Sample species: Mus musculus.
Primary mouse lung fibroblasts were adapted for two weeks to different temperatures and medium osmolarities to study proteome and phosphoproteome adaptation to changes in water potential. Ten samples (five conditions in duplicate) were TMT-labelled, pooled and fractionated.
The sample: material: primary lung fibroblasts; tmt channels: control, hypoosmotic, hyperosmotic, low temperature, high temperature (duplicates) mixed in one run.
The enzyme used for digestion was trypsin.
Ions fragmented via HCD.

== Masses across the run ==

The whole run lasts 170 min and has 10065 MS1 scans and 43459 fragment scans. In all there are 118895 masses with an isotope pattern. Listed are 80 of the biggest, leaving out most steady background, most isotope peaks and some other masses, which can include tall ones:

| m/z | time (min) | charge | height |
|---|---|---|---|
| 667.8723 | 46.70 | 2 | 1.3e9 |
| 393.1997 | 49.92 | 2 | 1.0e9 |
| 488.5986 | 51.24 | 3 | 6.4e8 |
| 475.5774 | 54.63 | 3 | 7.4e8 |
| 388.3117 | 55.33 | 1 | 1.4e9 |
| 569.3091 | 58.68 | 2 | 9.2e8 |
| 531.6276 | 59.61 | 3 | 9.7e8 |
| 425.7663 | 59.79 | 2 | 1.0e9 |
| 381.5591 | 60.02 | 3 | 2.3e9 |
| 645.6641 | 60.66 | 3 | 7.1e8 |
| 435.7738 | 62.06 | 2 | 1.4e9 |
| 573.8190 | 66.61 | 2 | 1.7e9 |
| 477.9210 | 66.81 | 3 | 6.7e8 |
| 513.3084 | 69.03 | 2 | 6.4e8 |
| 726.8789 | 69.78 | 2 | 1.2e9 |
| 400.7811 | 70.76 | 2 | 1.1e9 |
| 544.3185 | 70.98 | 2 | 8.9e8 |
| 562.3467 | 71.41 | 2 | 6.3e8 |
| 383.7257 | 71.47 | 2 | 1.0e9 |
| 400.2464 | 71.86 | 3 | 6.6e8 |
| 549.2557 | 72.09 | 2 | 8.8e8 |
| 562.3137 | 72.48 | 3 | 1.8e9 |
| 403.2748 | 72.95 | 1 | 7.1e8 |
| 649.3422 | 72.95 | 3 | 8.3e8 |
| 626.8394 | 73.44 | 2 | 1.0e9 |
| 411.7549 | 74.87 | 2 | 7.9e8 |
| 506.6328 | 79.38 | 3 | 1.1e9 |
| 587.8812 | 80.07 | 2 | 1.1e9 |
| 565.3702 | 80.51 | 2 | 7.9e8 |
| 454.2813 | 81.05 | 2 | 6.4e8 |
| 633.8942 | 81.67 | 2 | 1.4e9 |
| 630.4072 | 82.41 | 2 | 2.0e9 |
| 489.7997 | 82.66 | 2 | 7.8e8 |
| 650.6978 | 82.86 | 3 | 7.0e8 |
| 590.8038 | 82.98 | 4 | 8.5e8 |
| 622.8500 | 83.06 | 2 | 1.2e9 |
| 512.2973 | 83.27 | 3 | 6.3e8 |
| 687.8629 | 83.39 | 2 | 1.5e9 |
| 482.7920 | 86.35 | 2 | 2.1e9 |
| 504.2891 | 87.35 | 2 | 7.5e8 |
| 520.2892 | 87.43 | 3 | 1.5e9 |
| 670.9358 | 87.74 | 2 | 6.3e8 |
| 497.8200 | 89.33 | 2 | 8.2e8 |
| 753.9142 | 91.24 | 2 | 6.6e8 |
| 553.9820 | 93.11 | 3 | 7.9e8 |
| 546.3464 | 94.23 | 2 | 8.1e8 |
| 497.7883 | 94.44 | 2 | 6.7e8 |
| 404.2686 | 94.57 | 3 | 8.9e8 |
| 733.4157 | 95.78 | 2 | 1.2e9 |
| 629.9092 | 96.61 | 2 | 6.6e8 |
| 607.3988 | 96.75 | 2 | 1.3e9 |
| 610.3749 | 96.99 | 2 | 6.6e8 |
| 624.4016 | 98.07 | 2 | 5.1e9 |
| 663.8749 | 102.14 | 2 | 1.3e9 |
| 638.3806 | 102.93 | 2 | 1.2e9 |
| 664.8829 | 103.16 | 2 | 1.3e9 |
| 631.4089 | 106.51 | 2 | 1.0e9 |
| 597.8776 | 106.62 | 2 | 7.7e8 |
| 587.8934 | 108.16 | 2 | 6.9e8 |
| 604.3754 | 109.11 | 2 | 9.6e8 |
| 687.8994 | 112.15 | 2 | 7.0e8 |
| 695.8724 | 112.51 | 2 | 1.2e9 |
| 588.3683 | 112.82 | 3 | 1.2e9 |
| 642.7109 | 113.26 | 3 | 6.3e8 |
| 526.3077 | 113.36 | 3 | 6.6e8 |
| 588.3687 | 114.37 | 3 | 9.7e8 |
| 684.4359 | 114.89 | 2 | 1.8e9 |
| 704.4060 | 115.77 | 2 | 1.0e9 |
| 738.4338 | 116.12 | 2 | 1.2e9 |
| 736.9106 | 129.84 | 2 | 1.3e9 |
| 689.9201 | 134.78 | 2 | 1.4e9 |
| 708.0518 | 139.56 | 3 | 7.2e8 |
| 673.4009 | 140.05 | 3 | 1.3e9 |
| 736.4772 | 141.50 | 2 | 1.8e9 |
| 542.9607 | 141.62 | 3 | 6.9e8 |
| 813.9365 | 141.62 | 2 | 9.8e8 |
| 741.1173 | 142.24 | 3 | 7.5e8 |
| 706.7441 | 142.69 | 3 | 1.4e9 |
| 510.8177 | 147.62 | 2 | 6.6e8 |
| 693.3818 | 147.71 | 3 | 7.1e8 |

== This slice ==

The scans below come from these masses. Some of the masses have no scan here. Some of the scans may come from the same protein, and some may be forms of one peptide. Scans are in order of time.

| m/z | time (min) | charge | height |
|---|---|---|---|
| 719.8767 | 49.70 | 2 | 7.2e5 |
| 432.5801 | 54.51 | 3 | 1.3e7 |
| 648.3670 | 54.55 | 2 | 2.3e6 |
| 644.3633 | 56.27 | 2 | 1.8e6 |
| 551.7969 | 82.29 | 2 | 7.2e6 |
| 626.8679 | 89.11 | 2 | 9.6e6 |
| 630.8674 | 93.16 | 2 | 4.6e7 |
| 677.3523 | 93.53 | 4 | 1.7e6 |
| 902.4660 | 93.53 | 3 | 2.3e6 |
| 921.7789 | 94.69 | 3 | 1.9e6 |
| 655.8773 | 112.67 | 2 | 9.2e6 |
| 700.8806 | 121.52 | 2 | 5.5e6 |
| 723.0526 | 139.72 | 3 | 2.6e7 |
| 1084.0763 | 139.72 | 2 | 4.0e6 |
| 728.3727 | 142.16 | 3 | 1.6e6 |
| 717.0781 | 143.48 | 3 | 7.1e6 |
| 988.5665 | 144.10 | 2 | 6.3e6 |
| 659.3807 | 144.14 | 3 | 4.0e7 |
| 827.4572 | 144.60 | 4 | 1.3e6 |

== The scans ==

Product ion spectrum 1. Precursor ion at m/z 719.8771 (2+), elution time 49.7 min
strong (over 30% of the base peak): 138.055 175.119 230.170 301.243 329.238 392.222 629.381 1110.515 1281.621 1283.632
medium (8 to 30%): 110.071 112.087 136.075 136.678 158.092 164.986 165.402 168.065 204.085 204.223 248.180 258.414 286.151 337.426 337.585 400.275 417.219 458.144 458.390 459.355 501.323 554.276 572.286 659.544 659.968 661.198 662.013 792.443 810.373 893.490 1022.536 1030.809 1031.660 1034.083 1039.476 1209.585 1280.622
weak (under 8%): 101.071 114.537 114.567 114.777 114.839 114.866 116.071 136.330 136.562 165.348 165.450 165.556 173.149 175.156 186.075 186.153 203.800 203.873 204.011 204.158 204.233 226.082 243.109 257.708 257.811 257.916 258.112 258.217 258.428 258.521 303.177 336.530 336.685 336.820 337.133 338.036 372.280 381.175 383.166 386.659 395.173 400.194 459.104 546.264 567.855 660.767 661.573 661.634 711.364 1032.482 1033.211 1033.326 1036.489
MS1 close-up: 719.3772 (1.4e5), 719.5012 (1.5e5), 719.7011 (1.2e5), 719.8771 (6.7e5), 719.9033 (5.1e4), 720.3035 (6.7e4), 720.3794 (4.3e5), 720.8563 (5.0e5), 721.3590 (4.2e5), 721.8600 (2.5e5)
ID: [TMT6plex]-VATQYTENQR, almost certain, 99%
Source protein: Rho guanine nucleotide exchange factor 5 (Arhgef5, E9Q7D5)
Ion assignments: 230.170 -> cleaved tag; 175.119 -> y1; 329.238 -> b1; 1110.515 -> y9; 301.243 -> a1; 629.381 -> b4; 417.219 -> y3; 400.275 -> b2; 136.075 -> immonium Y; 792.443 -> b5; 1039.476 -> y8; 501.323 -> b3; 1022.536 -> b7; 893.490 -> b6; 112.087 -> immonium R-NH3; 158.092 -> y1-NH3; 286.151 -> y2-NH3; 810.373 -> y6; 400.194 -> y3-NH3; 546.264 -> y4; 711.364 -> precursor-NH3^2; 101.071 -> immonium Q; 303.177 -> y2; 372.280 -> a2

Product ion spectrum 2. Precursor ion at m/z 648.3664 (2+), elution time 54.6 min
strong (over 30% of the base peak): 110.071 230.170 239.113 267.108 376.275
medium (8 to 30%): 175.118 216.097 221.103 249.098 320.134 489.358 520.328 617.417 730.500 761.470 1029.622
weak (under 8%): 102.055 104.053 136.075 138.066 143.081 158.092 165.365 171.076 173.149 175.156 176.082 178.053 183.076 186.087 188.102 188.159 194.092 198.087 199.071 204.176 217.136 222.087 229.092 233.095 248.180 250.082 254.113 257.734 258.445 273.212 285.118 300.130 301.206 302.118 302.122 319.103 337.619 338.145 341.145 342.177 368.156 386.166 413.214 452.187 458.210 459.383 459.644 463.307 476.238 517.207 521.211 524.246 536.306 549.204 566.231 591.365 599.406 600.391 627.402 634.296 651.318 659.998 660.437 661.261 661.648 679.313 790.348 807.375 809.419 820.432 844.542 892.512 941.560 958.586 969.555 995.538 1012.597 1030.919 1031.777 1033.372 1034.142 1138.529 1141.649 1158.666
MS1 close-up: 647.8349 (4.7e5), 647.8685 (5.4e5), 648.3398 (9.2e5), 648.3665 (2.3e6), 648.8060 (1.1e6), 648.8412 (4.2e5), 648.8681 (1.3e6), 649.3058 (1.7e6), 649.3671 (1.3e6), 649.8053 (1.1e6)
ID: HEANNLQLK[TMT6plex], almost certain, 99%
Source protein: Stress-induced-phosphoprotein 1 (Stip1, Q60864)
Ion assignments: 110.071 -> immonium H; 267.108 -> b2; 230.170 -> cleaved tag; 376.275 -> y1; 239.113 -> a2; 489.358 -> y2; 320.134 -> b3-H2O; 617.417 -> y3; 249.098 -> b2-H2O; 1029.622 -> y7; 730.500 -> y4; 600.391 -> y3-NH3; 844.542 -> y5; 958.586 -> y6; 1158.666 -> y8; 338.145 -> b3; 1012.597 -> y7-NH3; 549.204 -> b5-NH3; 679.313 -> b6; 566.231 -> b5; 651.318 -> a6; 300.130 -> int(ANN); 452.187 -> b4; 229.092 -> int(NN); 599.406 -> y3-H2O; 186.087 -> int(AN); 1141.649 -> y8-NH3; 941.560 -> y6-NH3; 807.375 -> b7; 158.092 -> int(AN-CO); 790.348 -> b7-NH3; 413.214 -> int(ANNL); 102.055 -> immonium E; 342.177 -> int(NNL)

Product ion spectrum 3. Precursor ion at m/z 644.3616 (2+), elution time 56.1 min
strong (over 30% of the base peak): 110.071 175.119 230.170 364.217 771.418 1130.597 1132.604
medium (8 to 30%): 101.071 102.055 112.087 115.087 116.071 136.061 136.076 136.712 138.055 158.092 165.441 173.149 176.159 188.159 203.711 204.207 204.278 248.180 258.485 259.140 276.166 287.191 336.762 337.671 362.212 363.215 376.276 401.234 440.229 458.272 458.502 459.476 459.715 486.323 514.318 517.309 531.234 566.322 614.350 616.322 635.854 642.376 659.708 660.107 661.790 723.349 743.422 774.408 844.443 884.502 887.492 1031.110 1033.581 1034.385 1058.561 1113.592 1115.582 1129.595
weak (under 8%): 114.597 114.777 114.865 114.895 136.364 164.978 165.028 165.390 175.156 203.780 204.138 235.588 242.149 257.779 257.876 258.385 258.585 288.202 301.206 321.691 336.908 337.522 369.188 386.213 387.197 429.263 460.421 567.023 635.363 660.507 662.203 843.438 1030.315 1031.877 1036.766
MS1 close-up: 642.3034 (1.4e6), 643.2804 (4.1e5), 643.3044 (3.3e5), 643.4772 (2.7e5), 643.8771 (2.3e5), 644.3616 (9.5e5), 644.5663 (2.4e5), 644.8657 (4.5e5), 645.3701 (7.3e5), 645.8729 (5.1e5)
ID: [TMT6plex]-GNIQEIQTR, almost certain, 99%
Source protein: Ribosome-releasing factor 2, mitochondrial (Gfm2, Q8R2Q4)
Ion assignments: 175.119 -> y1; 230.170 -> cleaved tag; 771.418 -> b5; 642.376 -> b4; 158.092 -> y1-NH3; 401.234 -> b2; 517.309 -> y4; 884.502 -> b6; 514.318 -> b3; 635.854 -> precursor-NH3^2; 486.323 -> a3; 101.071 -> immonium Q; 259.140 -> y2-NH3; 743.422 -> a5; 102.055 -> immonium E; 112.087 -> immonium R-NH3; 774.408 -> y6; 887.492 -> y7; 287.191 -> b1; 276.166 -> y2; 635.363 -> precursor-H2O^2; 386.213 -> y3-H2O; 387.197 -> y3-NH3

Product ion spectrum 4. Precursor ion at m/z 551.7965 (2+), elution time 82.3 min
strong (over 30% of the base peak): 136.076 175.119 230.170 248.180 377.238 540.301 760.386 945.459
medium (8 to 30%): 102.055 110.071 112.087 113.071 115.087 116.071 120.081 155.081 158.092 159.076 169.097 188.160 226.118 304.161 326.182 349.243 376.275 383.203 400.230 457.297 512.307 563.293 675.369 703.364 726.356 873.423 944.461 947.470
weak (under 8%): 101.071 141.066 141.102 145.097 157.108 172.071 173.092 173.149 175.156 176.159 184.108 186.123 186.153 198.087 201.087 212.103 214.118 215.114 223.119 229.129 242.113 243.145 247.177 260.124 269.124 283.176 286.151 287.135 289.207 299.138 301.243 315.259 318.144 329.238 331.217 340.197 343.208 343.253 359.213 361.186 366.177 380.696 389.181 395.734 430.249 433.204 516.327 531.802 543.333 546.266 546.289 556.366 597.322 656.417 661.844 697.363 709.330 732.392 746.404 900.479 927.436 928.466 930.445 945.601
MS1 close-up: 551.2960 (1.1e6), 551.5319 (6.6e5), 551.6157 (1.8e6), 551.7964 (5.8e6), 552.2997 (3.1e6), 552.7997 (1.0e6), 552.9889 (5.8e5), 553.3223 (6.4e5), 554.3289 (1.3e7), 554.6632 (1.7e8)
ID: [TMT6plex]-FYYGPAR, almost certain, 99%
Source protein: Cartilage intermediate layer protein 2 (Cilp2, D3Z7H8)
Ion assignments: 230.170 -> cleaved tag; 175.119 -> y1; 760.386 -> b4; 540.301 -> b2; 136.076 -> immonium Y; 377.238 -> b1; 326.182 -> y3-NH3; 383.203 -> y4-NH3; 158.092 -> y1-NH3; 703.364 -> b3; 726.356 -> y6; 349.243 -> a1; 112.087 -> immonium R-NH3; 512.307 -> a2; 563.293 -> y5; 400.230 -> y4; 226.118 -> int(GPA); 120.081 -> immonium F; 675.369 -> a3; 546.266 -> y5-NH3; 229.129 -> y2-NH3; 157.108 -> y1-H2O; 709.330 -> y6-NH3; 343.208 -> y3; 732.392 -> a4; 389.181 -> int(YGPA); 318.144 -> int(YGP)

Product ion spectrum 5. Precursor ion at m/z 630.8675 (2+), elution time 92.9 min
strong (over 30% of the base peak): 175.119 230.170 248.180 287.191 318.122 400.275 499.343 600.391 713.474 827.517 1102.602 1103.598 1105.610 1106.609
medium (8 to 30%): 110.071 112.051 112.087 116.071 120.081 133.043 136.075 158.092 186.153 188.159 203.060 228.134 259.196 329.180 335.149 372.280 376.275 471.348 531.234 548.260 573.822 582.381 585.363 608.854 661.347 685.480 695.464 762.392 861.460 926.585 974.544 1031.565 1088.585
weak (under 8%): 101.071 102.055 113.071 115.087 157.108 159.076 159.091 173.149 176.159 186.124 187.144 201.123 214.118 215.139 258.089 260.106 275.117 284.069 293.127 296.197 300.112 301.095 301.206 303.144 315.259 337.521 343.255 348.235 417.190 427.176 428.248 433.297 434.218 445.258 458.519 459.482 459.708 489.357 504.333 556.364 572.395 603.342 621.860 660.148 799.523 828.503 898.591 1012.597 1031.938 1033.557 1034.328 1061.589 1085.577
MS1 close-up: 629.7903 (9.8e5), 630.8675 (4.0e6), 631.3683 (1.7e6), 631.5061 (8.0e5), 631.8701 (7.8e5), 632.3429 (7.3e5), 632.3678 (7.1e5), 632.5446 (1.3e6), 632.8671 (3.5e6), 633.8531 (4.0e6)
ID: [TMT6plex]-GLLSNLVC[Carbamidomethyl]R, more likely than not, 65%; alternatively [TMT6plex]-GLLSNVLC[Carbamidomethyl]R, less likely, 10%
The peaks leave doubt about the order of one residue pair.
Ion assignments, assuming the first: 230.170 -> cleaved tag; 175.119 -> y1; 600.391 -> b4; 827.517 -> b6; 400.275 -> b2; 318.122 -> y2-NH3; 287.191 -> b1; 372.280 -> a2; 133.043 -> immonium C(cam); 158.092 -> y1-NH3; 861.460 -> y7; 582.381 -> b4-H2O; 926.585 -> b7; 112.087 -> immonium R-NH3; 974.544 -> y8; 259.196 -> a1; 661.347 -> y5; 335.149 -> y2; 799.523 -> a6; 417.190 -> y3-NH3; 434.218 -> y3; 621.860 -> precursor-H2O^2; 428.248 -> int(LLSN); 572.395 -> a4; 898.591 -> a7; 157.108 -> y1-H2O

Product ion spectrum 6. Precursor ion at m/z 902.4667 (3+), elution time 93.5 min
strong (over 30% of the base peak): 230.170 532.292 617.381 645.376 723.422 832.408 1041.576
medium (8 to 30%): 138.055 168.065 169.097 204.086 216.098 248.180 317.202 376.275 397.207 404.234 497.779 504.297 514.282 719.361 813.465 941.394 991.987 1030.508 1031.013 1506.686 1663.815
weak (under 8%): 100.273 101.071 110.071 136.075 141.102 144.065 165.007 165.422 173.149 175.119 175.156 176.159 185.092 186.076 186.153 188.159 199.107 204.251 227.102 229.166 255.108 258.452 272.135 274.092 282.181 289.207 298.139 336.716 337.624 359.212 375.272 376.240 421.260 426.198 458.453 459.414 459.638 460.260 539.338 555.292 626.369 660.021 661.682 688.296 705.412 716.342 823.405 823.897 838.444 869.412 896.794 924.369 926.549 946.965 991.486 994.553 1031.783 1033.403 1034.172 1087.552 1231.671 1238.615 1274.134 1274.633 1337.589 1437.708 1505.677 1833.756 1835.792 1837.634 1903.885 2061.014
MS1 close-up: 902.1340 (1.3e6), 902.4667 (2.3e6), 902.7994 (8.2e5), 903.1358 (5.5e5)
ID: [TMT6plex]-SSQIPALDPEAQEDRDPSYK[TMT6plex] selected as M+1, almost certain, 99%
Source protein: Rho guanine nucleotide exchange factor 5 (Arhgef5, E9Q7D5)
Ion assignments: 832.408 -> y12^2; 532.292 -> b3; 645.376 -> b4; 230.170 -> cleaved tag; 723.422 -> y4; 1041.576 -> b8; 617.381 -> a4; 497.779 -> y6^2; 376.275 -> y1; 1031.013 -> b17-H2O^2; 504.297 -> a3; 719.361 -> y10^2; 317.202 -> b1; 397.207 -> int(PALD); 404.234 -> b2; 1030.508 -> y16^2; 991.987 -> b16^2 13C; 813.465 -> b6; 216.098 -> int(SQ); 1663.815 -> y12; 169.097 -> int(PA); 514.282 -> b3-H2O; 555.292 -> y7^2; 539.338 -> y2; 227.102 -> int(PE); 289.207 -> a1; 991.486 -> b16^2; 838.444 -> y5; 823.897 -> y12-NH3^2; 926.549 -> b7; 101.071 -> immonium Q; 626.369 -> y3; 272.135 -> int(DR); 141.102 -> int(PA-CO); 2061.014 -> b17-H2O; 298.139 -> int(PEA); 823.405 -> y12-H2O^2; 376.240 -> a2; 1238.615 -> y8; 994.553 -> y6; 426.198 -> int(PEAQ); 282.181 -> int(IPA); 136.075 -> immonium Y; 199.107 -> int(PE-CO); 185.092 -> int(PS); 705.412 -> y4-H2O; 1437.708 -> y10

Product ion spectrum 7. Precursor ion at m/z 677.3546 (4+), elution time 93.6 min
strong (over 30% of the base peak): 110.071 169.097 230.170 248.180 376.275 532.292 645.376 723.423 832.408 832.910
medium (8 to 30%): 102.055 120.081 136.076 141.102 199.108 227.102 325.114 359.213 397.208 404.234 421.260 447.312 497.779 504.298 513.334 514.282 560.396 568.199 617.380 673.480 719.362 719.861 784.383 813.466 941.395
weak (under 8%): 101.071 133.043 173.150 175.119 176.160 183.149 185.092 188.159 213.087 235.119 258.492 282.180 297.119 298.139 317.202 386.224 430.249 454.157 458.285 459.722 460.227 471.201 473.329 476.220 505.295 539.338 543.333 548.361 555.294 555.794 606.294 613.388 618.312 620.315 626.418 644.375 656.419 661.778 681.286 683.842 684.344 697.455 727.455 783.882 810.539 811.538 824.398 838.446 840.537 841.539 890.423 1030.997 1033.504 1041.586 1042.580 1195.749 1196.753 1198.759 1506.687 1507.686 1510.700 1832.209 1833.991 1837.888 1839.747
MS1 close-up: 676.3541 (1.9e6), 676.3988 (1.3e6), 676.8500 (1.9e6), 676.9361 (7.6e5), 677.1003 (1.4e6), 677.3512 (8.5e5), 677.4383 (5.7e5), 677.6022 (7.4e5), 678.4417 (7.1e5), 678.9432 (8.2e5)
ID: [TMT6plex]-SSQIPALDPEAQEDRDPSYK[TMT6plex] selected as M+2, almost certain, 99%
Source protein: Rho guanine nucleotide exchange factor 5 (Arhgef5, E9Q7D5)
Ion assignments: 532.292 -> b3; 832.910 -> y12^2 13C; 230.170 -> cleaved tag; 645.376 -> b4; 376.275 -> y1; 832.408 -> y12^2; 723.423 -> y4; 397.208 -> int(PALD); 719.861 -> y10^2 13C; 504.298 -> a3; 617.380 -> a4; 404.234 -> b2; 719.362 -> y10^2; 497.779 -> y6^2; 813.466 -> b6; 136.076 -> immonium Y; 784.383 -> y11^2 13C; 102.055 -> immonium E; 514.282 -> b3-H2O; 783.882 -> y11^2; 317.202 -> b1; 282.180 -> int(IPA); 1042.580 -> b8 13C; 555.794 -> y7^2 13C; 684.344 -> y9^2 13C; 555.294 -> y7^2; 101.071 -> immonium Q; 539.338 -> y2; 298.139 -> int(PEA); 1030.997 -> b17-H2O^2; 1041.586 -> b8; 386.224 -> b2-H2O; 683.842 -> y9^2; 838.446 -> y5

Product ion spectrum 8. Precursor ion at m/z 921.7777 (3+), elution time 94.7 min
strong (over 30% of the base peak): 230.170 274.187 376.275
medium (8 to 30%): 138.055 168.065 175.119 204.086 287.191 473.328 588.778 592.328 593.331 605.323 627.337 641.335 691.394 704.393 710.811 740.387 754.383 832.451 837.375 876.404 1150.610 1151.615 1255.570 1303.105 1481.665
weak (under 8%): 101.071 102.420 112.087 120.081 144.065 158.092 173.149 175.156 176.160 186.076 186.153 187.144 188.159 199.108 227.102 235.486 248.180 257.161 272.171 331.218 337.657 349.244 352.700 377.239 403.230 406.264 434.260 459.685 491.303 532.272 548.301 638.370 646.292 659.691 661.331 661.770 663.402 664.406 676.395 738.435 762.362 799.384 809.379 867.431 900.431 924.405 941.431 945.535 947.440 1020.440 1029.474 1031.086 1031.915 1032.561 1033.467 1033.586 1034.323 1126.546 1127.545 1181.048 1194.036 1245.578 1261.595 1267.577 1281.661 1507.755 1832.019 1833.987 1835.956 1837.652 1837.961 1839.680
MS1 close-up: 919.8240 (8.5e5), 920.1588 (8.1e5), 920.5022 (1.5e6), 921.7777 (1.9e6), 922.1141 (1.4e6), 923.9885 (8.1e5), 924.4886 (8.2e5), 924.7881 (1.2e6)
ID: [TMT6plex]-FNNVQLSPVDEDREETEEEVR, almost certain, 99%
Source protein: Isoform 3 of H(+)/Cl(-) exchange transporter 3 (Clcn3, P51791-3)
Ion assignments: 230.170 -> cleaved tag; 274.187 -> y2; 175.119 -> y1; 605.323 -> b3; 832.451 -> b5; 588.778 -> y9^2; 710.811 -> y11^2; 704.393 -> b4; 1032.561 -> b7; 377.239 -> b1; 945.535 -> b6; 1245.578 -> b19^2; 158.092 -> y1-NH3; 646.292 -> y10^2; 1020.440 -> y8; 762.362 -> y6; 532.272 -> y4; 257.161 -> y2-NH3; 1181.048 -> b18^2; 101.071 -> immonium Q; 403.230 -> y3; 112.087 -> immonium R-NH3; 120.081 -> immonium F; 349.244 -> a1; 676.395 -> a4

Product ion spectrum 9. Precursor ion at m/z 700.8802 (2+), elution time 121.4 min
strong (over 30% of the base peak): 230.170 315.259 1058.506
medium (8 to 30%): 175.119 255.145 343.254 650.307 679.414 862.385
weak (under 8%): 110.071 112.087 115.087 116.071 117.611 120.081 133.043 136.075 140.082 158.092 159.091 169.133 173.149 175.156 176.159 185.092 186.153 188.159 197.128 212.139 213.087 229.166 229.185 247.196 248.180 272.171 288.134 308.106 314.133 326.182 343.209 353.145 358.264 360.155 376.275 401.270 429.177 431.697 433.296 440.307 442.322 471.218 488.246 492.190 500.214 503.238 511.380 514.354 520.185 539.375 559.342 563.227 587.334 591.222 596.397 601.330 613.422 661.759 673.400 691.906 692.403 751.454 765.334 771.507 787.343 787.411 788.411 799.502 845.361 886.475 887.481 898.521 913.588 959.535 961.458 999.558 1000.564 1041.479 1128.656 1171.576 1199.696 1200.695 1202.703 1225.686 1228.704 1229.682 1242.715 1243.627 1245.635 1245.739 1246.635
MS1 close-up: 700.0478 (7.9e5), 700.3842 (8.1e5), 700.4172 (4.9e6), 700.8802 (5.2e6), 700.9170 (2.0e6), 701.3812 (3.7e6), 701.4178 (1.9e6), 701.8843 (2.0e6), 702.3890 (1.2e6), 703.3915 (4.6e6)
ID: [TMT6plex]-IPVPDFC[Carbamidomethyl]APR, almost certain, 99%
Source protein: Paladin (Pald1, P70261)
Ion assignments: 230.170 -> cleaved tag; 1058.506 -> y9; 315.259 -> a1; 343.254 -> b1; 650.307 -> y5; 175.119 -> y1; 255.145 -> y2-NH3; 862.385 -> y7; 539.375 -> b3; 169.133 -> int(PV-CO); 272.171 -> y2; 120.081 -> immonium F; 213.087 -> int(PD); 751.454 -> b5; 591.222 -> int(PDFC[Carbamidomethyl]A); 158.092 -> y1-NH3; 360.155 -> int(PDF); 520.185 -> int(PDFC[Carbamidomethyl]); 112.087 -> immonium R-NH3; 197.128 -> int(PV); 326.182 -> y3-NH3; 133.043 -> immonium C(cam); 440.307 -> b2; 343.209 -> y3; 845.361 -> y7-NH3; 503.238 -> y4; 185.092 -> int(PD-CO); 765.334 -> y6; 1041.479 -> y9-NH3; 961.458 -> y8; 308.106 -> int(FC[Carbamidomethyl]); 511.380 -> a3; 898.521 -> b6; 431.697 -> y7^2

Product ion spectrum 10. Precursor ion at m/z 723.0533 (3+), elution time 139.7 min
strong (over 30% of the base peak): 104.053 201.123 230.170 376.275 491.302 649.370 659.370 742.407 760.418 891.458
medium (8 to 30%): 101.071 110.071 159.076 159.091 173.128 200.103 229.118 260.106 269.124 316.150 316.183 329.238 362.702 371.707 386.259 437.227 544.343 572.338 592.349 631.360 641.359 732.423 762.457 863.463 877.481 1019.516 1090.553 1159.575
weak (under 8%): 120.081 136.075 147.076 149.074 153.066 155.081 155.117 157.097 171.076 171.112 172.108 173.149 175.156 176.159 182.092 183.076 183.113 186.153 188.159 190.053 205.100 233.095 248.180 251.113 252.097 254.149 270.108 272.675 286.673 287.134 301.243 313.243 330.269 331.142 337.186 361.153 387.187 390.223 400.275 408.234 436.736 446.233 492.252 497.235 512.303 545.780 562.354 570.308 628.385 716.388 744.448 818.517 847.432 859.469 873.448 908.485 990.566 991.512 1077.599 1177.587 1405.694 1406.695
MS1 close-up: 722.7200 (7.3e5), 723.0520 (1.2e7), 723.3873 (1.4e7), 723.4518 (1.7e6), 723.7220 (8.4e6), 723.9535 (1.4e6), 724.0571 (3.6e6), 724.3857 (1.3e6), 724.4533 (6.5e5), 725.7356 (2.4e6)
ID: [TMT6plex]-VGWSTMQASLDLGTDK[TMT6plex], almost certain, 99%
Source protein: ATP-dependent RNA helicase DDX1 (Ddx1, Q91VR5)
Ion assignments: 376.275 -> y1; 649.370 -> y4; 760.418 -> b5; 230.170 -> cleaved tag; 104.053 -> immonium M; 742.407 -> b5-H2O; 891.458 -> b6; 491.302 -> y2; 201.123 -> int(SL); 659.370 -> b4; 592.349 -> y3; 572.338 -> b3; 1019.516 -> b7; 101.071 -> immonium Q; 173.128 -> int(SL-CO); 260.106 -> int(MQ); 877.481 -> y6; 631.360 -> y4-H2O; 762.457 -> y5; 329.238 -> b1; 316.150 -> int(SLD); 386.259 -> b2; 641.359 -> b4-H2O; 269.124 -> int(QAS-H2O); 1159.575 -> b9-H2O; 732.423 -> a5; 159.076 -> int(AS); 229.118 -> int(LD); 544.343 -> a3; 863.463 -> a6; 1090.553 -> b8; 200.103 -> int(QA); 316.183 -> y4-H2O^2; 159.091 -> immonium W; 301.243 -> a1; 387.187 -> int(ASLD); 873.448 -> b6-H2O; 859.469 -> y6-H2O; 744.448 -> y5-H2O; 233.095 -> int(TM); 172.108 -> int(QA-CO); 205.100 -> int(TM-CO); 1406.695 -> b11 13C; 1405.694 -> b11; 1177.587 -> b9; 990.566 -> y7; 1077.599 -> y8; 361.153 -> int(TMQ); 287.134 -> int(QAS); 183.113 -> int(SL-H2O); 171.112 -> int(LG); 331.142 -> int(GWS)

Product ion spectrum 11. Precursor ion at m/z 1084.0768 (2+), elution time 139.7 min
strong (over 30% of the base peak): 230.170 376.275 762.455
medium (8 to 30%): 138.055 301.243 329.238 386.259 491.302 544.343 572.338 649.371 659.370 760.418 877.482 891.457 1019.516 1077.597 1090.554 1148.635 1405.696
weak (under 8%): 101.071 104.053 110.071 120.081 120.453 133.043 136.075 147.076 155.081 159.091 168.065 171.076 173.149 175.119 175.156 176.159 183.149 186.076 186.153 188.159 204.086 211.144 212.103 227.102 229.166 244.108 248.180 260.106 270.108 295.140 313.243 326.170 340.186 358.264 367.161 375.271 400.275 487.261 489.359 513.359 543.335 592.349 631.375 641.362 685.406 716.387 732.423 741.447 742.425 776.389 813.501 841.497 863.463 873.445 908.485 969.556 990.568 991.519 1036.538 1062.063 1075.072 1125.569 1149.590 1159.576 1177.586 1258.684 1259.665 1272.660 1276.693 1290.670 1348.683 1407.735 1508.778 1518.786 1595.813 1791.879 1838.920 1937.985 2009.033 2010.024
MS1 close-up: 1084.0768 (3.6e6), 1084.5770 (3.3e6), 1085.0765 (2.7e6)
Same neutral mass as scan 10, in a different charge state and at about the same time. Recurring here: that scan's y1, y2, y3, y4, y5, y6, y7 and y8.
ID: [TMT6plex]-VGWSTMQASLDLGTDK[TMT6plex], almost certain, 99%
Source protein: ATP-dependent RNA helicase DDX1 (Ddx1, Q91VR5)
Ion assignments: 230.170 -> cleaved tag; 376.275 -> y1; 762.455 -> y5; 329.238 -> b1; 301.243 -> a1; 386.259 -> b2; 649.371 -> y4; 1405.696 -> b11; 1019.516 -> b7; 572.338 -> b3; 544.343 -> a3; 659.370 -> b4; 760.418 -> b5; 1077.597 -> y8; 1090.554 -> b8; 891.457 -> b6; 877.482 -> y6; 1148.635 -> y9; 491.302 -> y2; 1177.586 -> b9; 592.349 -> y3; 732.423 -> a5; 1791.879 -> b15; 863.463 -> a6; 990.568 -> y7; 991.519 -> a7; 1595.813 -> y13; 1075.072 -> precursor-H2O^2; 1838.920 -> y15; 1407.735 -> y11; 631.375 -> a4; 1276.693 -> y10; 101.071 -> immonium Q; 1508.778 -> y12; 1290.670 -> b10; 1259.665 -> y10-NH3; 1518.786 -> b12; 873.445 -> b6-H2O; 1159.576 -> b9-H2O; 244.108 -> int(GW); 104.053 -> immonium M; 260.106 -> int(MQ); 159.091 -> immonium W; 1272.660 -> b10-H2O; 641.362 -> b4-H2O; 358.264 -> a2; 1258.684 -> y10-H2O; 1149.590 -> a9

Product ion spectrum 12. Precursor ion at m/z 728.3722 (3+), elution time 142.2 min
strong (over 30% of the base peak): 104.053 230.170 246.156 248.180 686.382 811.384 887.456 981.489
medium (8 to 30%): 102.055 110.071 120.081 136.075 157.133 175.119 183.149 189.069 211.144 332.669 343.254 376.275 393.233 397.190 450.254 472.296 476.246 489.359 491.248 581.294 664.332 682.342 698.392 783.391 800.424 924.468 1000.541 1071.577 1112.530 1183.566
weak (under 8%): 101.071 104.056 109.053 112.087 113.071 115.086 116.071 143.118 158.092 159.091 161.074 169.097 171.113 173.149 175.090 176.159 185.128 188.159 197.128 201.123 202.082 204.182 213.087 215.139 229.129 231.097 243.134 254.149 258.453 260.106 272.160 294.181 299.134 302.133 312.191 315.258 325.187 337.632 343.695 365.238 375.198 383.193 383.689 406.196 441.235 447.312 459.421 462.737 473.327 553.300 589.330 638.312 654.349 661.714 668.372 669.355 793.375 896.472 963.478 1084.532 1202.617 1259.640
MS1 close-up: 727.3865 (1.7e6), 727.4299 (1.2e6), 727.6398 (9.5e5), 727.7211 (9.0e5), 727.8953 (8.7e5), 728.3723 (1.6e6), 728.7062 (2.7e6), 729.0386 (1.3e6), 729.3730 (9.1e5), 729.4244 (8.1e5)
ID: [TMT6plex]-YGMTEIGMALSNPLTEAR, almost certain, 99%
Source protein: Malonate--CoA ligase ACSF3, mitochondrial (Acsf3, Q3URE1)
Ion assignments: 811.384 -> b5; 981.489 -> b7; 230.170 -> cleaved tag; 104.053 -> immonium M; 686.382 -> y6; 887.456 -> y8; 246.156 -> y2; 175.119 -> y1; 581.294 -> b3; 682.342 -> b4; 102.055 -> immonium E; 783.391 -> y7-NH3; 1000.541 -> y9; 800.424 -> y7; 1071.577 -> y10; 924.468 -> b6; 664.332 -> b4-H2O; 136.075 -> immonium Y; 183.149 -> int(PL-CO); 476.246 -> y4; 189.069 -> int(GM); 1112.530 -> b8; 450.254 -> b2; 1183.566 -> b9; 211.144 -> int(PL); 157.133 -> int(AL-CO); 393.233 -> b1; 294.181 -> int(PLT-H2O); 202.082 -> int(SN); 158.092 -> y1-NH3; 1259.640 -> y12; 589.330 -> y5; 229.129 -> y2-NH3; 260.106 -> int(GMA); 161.074 -> int(GM-CO); 312.191 -> int(PLT); 669.355 -> y6-NH3; 375.198 -> y3; 213.087 -> int(TE-H2O); 231.097 -> int(TE); 201.123 -> int(LS); 793.375 -> b5-H2O; 197.128 -> int(LT-H2O); 185.128 -> int(AL); 553.300 -> a3; 254.149 -> int(ALS-H2O); 112.087 -> immonium R-NH3; 963.478 -> b7-H2O; 896.472 -> a6; 365.238 -> a1; 343.695 -> y6^2; 215.139 -> int(LT); 654.349 -> a4; 1084.532 -> a8; 1202.617 -> y11; 299.134 -> int(SNP); 325.187 -> int(NPL); 302.133 -> int(TEA); 171.113 -> int(IG); 243.134 -> int(EI); 272.160 -> int(ALS); 143.118 -> int(IG-CO); 441.235 -> int(PLTE); 668.372 -> y6-H2O

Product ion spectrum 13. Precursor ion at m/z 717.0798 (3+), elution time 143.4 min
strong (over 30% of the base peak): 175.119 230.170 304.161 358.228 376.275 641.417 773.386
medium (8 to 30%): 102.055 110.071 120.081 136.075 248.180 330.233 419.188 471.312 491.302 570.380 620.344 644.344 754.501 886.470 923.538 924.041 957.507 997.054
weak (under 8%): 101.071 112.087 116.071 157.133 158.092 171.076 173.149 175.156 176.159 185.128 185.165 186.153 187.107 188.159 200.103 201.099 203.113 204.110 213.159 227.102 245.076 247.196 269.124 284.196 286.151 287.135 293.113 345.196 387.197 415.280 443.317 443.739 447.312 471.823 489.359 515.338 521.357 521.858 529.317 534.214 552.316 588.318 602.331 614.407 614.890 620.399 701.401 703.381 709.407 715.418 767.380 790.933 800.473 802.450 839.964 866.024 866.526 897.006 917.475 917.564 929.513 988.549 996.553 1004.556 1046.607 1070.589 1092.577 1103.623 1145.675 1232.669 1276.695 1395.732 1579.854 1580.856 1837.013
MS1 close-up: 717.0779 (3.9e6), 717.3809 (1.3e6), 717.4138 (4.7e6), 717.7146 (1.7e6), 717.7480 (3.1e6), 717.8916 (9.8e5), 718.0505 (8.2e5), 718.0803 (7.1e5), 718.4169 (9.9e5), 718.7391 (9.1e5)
ID: [TMT6plex]-QLVAIYEVLK[TMT6plex]DDER, almost certain, 99%
Source protein: DnaJ homolog subfamily C member 1 (Dnajc1, Q61712)
Ion assignments: 304.161 -> y2; 230.170 -> cleaved tag; 175.119 -> y1; 358.228 -> b1; 641.417 -> b4; 471.312 -> b2; 136.075 -> immonium Y; 570.380 -> b3; 754.501 -> b5; 419.188 -> y3; 330.233 -> a1; 924.041 -> b12^2 13C; 923.538 -> b12^2; 102.055 -> immonium E; 1046.607 -> b7; 1395.732 -> y9; 185.165 -> int(LV-CO); 287.135 -> y2-NH3; 443.317 -> a2; 293.113 -> int(YE); 158.092 -> y1-NH3; 213.159 -> int(LV); 284.196 -> int(LVA); 917.564 -> b6; 866.526 -> b11^2 13C; 286.151 -> y2-H2O; 1580.856 -> y11 13C; 157.133 -> int(AI-CO); 112.087 -> immonium R-NH3; 701.401 -> int(LK[TMT6plex]DD); 866.024 -> b11^2; 552.316 -> y7^2; 534.214 -> y4; 588.318 -> int(K[TMT6plex]DD); 1004.556 -> y6; 1579.854 -> y11; 101.071 -> immonium Q; 1103.623 -> y7; 185.128 -> int(AI); 1145.675 -> b8; 1232.669 -> y8; 839.964 -> y12^2; 245.076 -> int(DE)
Probable second peptide in the scan: [TMT6plex]-DLADELALVDVM[Oxidation]EDK[TMT6plex], charge 3, m/z 717.38; its peaks: 376.275 -> y1; 491.302 -> y2; 529.317 -> b3; 620.344 -> y3; 644.344 -> b4; 767.380 -> y4; 773.386 -> b5; 886.470 -> b6; 957.507 -> b7; 1070.589 -> b8

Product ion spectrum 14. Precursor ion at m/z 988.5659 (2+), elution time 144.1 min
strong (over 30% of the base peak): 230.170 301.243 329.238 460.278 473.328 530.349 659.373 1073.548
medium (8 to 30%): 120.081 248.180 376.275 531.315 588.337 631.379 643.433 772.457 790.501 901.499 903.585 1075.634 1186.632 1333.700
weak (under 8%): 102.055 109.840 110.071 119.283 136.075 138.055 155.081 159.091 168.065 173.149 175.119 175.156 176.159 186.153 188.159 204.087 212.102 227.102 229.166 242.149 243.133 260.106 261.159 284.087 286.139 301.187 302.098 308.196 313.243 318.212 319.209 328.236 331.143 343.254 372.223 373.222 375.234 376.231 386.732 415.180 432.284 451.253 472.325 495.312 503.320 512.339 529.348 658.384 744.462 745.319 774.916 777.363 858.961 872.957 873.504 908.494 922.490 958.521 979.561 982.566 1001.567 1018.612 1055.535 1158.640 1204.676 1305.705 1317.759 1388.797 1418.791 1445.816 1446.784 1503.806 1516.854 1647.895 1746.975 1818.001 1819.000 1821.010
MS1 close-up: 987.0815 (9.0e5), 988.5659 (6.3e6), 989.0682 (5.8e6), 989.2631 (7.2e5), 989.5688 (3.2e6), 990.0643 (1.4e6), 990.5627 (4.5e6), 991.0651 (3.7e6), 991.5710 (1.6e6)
ID: [TMT6plex]-VMAGALEGDLFIGPK[TMT6plex], about even, 50%; alternatively [TMT6plex]-VMAGALEGDIFIGPK[TMT6plex], about even, 50%
The I/L forms fit the peaks equally well.
Source protein: Beta-centractin (Actr1b, Q8R5C5) (or a close relative)
Ion assignments, assuming the first: 230.170 -> cleaved tag; 530.349 -> y3; 329.238 -> b1; 473.328 -> y2; 1073.548 -> b9; 460.278 -> b2; 659.373 -> b5; 301.243 -> a1; 376.275 -> y1; 643.433 -> y4; 588.337 -> b4; 531.315 -> b3; 1186.632 -> b10; 772.457 -> b6; 1333.700 -> b11; 901.499 -> b7; 903.585 -> y6; 790.501 -> y5; 120.081 -> immonium F; 631.379 -> a5; 1075.634 -> y8; 1446.784 -> b12; 1305.705 -> a11; 432.284 -> a2; 1204.676 -> y9; 503.320 -> a3; 1647.895 -> y14; 1445.816 -> y12; 1317.759 -> y10; 958.521 -> b8; 512.339 -> y3-H2O; 1503.806 -> b13; 1516.854 -> y13; 302.098 -> int(EGD); 1158.640 -> a10; 415.180 -> int(LEGD); 1018.612 -> y7; 744.462 -> a6; 243.133 -> int(LE); 979.561 -> precursor-H2O^2; 331.143 -> int(MAGA); 1055.535 -> b9-H2O; 102.055 -> immonium E; 873.504 -> a7; 1388.797 -> y11; 155.081 -> int(GP); 286.139 -> int(GDL); 242.149 -> int(GAL); 261.159 -> int(LF); 260.106 -> int(MAG); 1418.791 -> a12; 284.087 -> int(EGD-H2O)

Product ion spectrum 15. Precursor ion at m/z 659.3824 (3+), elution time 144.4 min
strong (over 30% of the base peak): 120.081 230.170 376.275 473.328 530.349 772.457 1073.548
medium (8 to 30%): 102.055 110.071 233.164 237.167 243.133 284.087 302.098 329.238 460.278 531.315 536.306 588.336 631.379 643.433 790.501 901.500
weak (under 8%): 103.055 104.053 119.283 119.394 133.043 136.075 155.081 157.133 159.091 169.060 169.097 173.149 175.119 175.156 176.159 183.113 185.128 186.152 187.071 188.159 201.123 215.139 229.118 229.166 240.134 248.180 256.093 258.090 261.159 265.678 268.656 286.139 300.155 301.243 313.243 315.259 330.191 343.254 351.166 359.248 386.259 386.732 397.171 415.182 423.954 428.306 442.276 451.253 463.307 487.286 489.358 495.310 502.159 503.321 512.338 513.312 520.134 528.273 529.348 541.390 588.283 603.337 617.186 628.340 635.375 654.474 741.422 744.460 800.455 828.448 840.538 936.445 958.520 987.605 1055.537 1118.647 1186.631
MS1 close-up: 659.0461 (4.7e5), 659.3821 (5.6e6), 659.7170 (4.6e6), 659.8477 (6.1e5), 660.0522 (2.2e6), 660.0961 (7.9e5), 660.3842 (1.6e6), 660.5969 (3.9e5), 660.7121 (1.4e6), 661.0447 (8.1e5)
ID: [TMT6plex]-VMAGALEGDLFIGPK[TMT6plex], about even, 50%; alternatively [TMT6plex]-VMAGALEGDIFIGPK[TMT6plex], about even, 50%
The I/L forms fit the peaks equally well.
Source protein: Beta-centractin (Actr1b, Q8R5C5) (or a close relative)
Ion assignments, assuming the first: 530.349 -> y3; 120.081 -> immonium F; 1073.548 -> b9; 473.328 -> y2; 376.275 -> y1; 230.170 -> cleaved tag; 772.457 -> b6; 643.433 -> y4; 588.336 -> b4; 102.055 -> immonium E; 329.238 -> b1; 233.164 -> int(LF-CO); 284.087 -> int(EGD-H2O); 237.167 -> y2^2; 243.133 -> int(LE); 302.098 -> int(EGD); 460.278 -> b2; 531.315 -> b3; 901.500 -> b7; 790.501 -> y5; 415.182 -> int(LEGD); 301.243 -> a1; 1186.631 -> b10; 261.159 -> int(LF); 169.060 -> int(EG-H2O); 201.123 -> int(DL-CO); 215.139 -> int(LE-CO); 512.338 -> y3-H2O; 744.460 -> a6; 958.520 -> b8; 229.118 -> int(DL); 155.081 -> int(GP); 187.071 -> int(EG); 1055.537 -> b9-H2O; 286.139 -> int(GDL); 300.155 -> int(LEG); 265.678 -> y3^2; 104.053 -> immonium M; 503.321 -> a3; 185.128 -> int(AL); 157.133 -> int(AL-CO); 359.248 -> y1-NH3

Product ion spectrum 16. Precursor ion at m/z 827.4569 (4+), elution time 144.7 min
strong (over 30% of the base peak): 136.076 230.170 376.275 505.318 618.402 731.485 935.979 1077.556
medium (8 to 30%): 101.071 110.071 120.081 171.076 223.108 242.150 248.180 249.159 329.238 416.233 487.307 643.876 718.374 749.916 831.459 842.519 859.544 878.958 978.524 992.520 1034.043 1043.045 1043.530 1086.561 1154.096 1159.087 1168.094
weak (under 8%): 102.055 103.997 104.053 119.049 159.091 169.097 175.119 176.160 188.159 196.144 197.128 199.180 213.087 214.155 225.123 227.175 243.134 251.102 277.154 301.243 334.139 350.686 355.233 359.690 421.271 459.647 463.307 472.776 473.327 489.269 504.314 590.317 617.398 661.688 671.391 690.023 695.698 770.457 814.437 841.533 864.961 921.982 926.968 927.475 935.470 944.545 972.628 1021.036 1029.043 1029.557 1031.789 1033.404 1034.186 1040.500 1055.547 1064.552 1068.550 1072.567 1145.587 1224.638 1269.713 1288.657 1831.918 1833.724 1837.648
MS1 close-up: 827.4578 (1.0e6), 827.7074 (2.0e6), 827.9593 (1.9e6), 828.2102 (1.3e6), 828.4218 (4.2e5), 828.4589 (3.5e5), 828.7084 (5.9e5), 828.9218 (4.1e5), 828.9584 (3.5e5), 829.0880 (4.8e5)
ID: [TMT6plex]-VC[Carbamidomethyl]TQLLVSRPDEENITSYLQLIEK[TMT6plex], almost certain, 99%
Source protein: Protein Smaug homolog 2 (Samd4b, Q80XS6)
Ion assignments: 505.318 -> y2; 136.076 -> immonium Y; 935.979 -> b14^2; 618.402 -> y3; 376.275 -> y1; 230.170 -> cleaved tag; 1077.556 -> b17-H2O^2; 731.485 -> y4; 878.958 -> b13^2; 1086.561 -> b17^2; 749.916 -> b11^2; 242.150 -> int(QL); 992.520 -> b15^2; 101.071 -> immonium Q; 859.544 -> y5; 831.459 -> b5; 718.374 -> b4; 1043.045 -> b16^2; 643.876 -> b9^2; 329.238 -> b1; 487.307 -> y2-H2O; 1168.094 -> b18^2; 1034.043 -> b16-H2O^2; 842.519 -> y5-NH3; 1159.087 -> b18-H2O^2; 249.159 -> int(YL-CO); 223.108 -> int(SY-CO); 944.545 -> b6; 814.437 -> b12^2; 214.155 -> int(QL-CO); 301.243 -> a1; 199.180 -> int(LL-CO); 251.102 -> int(SY); 277.154 -> int(YL); 972.628 -> y6; 421.271 -> y5-H2O^2; 489.269 -> b2; 1224.638 -> b19^2; 355.233 -> int(QLL); 227.175 -> int(LL); 1288.657 -> b20^2; 841.533 -> y5-H2O; 927.475 -> b14-H2O^2 13C; 102.055 -> immonium E; 243.134 -> int(IE); 213.087 -> int(PD); 590.317 -> b3; 225.123 -> int(IE-H2O); 926.968 -> b14-H2O^2; 1269.713 -> b9-NH3

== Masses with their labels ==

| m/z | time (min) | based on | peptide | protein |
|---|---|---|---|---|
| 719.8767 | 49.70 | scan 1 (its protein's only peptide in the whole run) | [TMT6plex]-VATQYTENQR | Arhgef5 (rests on one peptide) |
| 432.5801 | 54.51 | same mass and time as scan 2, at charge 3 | HEANNLQLK[TMT6plex] | Stip1 |
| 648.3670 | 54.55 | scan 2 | HEANNLQLK[TMT6plex] | Stip1 |
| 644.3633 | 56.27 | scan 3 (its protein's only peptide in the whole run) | [TMT6plex]-GNIQEIQTR | Gfm2 (rests on one peptide) |
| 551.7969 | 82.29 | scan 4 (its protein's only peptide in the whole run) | [TMT6plex]-FYYGPAR | Cilp2 (rests on one peptide) |
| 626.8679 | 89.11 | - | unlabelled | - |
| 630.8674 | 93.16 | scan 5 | [TMT6plex]-GLLSNLVC[Carbamidomethyl]R (uncertain) | - |
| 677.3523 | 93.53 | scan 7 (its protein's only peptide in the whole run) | [TMT6plex]-SSQIPALDPEAQEDRDPSYK[TMT6plex] selected as M+2 | Arhgef5 (rests on one peptide) |
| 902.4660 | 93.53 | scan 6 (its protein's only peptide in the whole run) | [TMT6plex]-SSQIPALDPEAQEDRDPSYK[TMT6plex] selected as M+1 | Arhgef5 (rests on one peptide) |
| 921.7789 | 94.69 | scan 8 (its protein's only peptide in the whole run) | [TMT6plex]-FNNVQLSPVDEDREETEEEVR | Clcn3 (rests on one peptide) |
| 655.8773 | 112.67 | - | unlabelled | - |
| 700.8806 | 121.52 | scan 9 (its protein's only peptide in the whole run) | [TMT6plex]-IPVPDFC[Carbamidomethyl]APR | Pald1 (rests on one peptide) |
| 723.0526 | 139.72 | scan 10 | [TMT6plex]-VGWSTMQASLDLGTDK[TMT6plex] | Ddx1 |
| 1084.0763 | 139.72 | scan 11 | [TMT6plex]-VGWSTMQASLDLGTDK[TMT6plex] | Ddx1 |
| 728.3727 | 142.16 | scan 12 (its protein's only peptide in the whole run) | [TMT6plex]-YGMTEIGMALSNPLTEAR | Acsf3 (rests on one peptide) |
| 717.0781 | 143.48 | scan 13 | [TMT6plex]-QLVAIYEVLK[TMT6plex]DDER | Dnajc1 |
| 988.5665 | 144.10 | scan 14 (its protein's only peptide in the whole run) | [TMT6plex]-VMAGALEGDLFIGPK[TMT6plex] (I or L uncertain) | Actr1b (or a close relative) (rests on one peptide) |
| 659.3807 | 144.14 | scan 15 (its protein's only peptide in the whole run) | [TMT6plex]-VMAGALEGDLFIGPK[TMT6plex] (I or L uncertain) | Actr1b (or a close relative) (rests on one peptide) |
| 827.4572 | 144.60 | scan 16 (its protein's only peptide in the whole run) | [TMT6plex]-VC[Carbamidomethyl]TQLLVSRPDEENITSYLQLIEK[TMT6plex] | Samd4b (rests on one peptide) |

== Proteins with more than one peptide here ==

- Scans 1, 6 and 7: 2 peptides of Rho guanine nucleotide exchange factor 5 (Arhgef5, E9Q7D5). These scans cover residues 30-49 and 336-345 of its 1581 residues.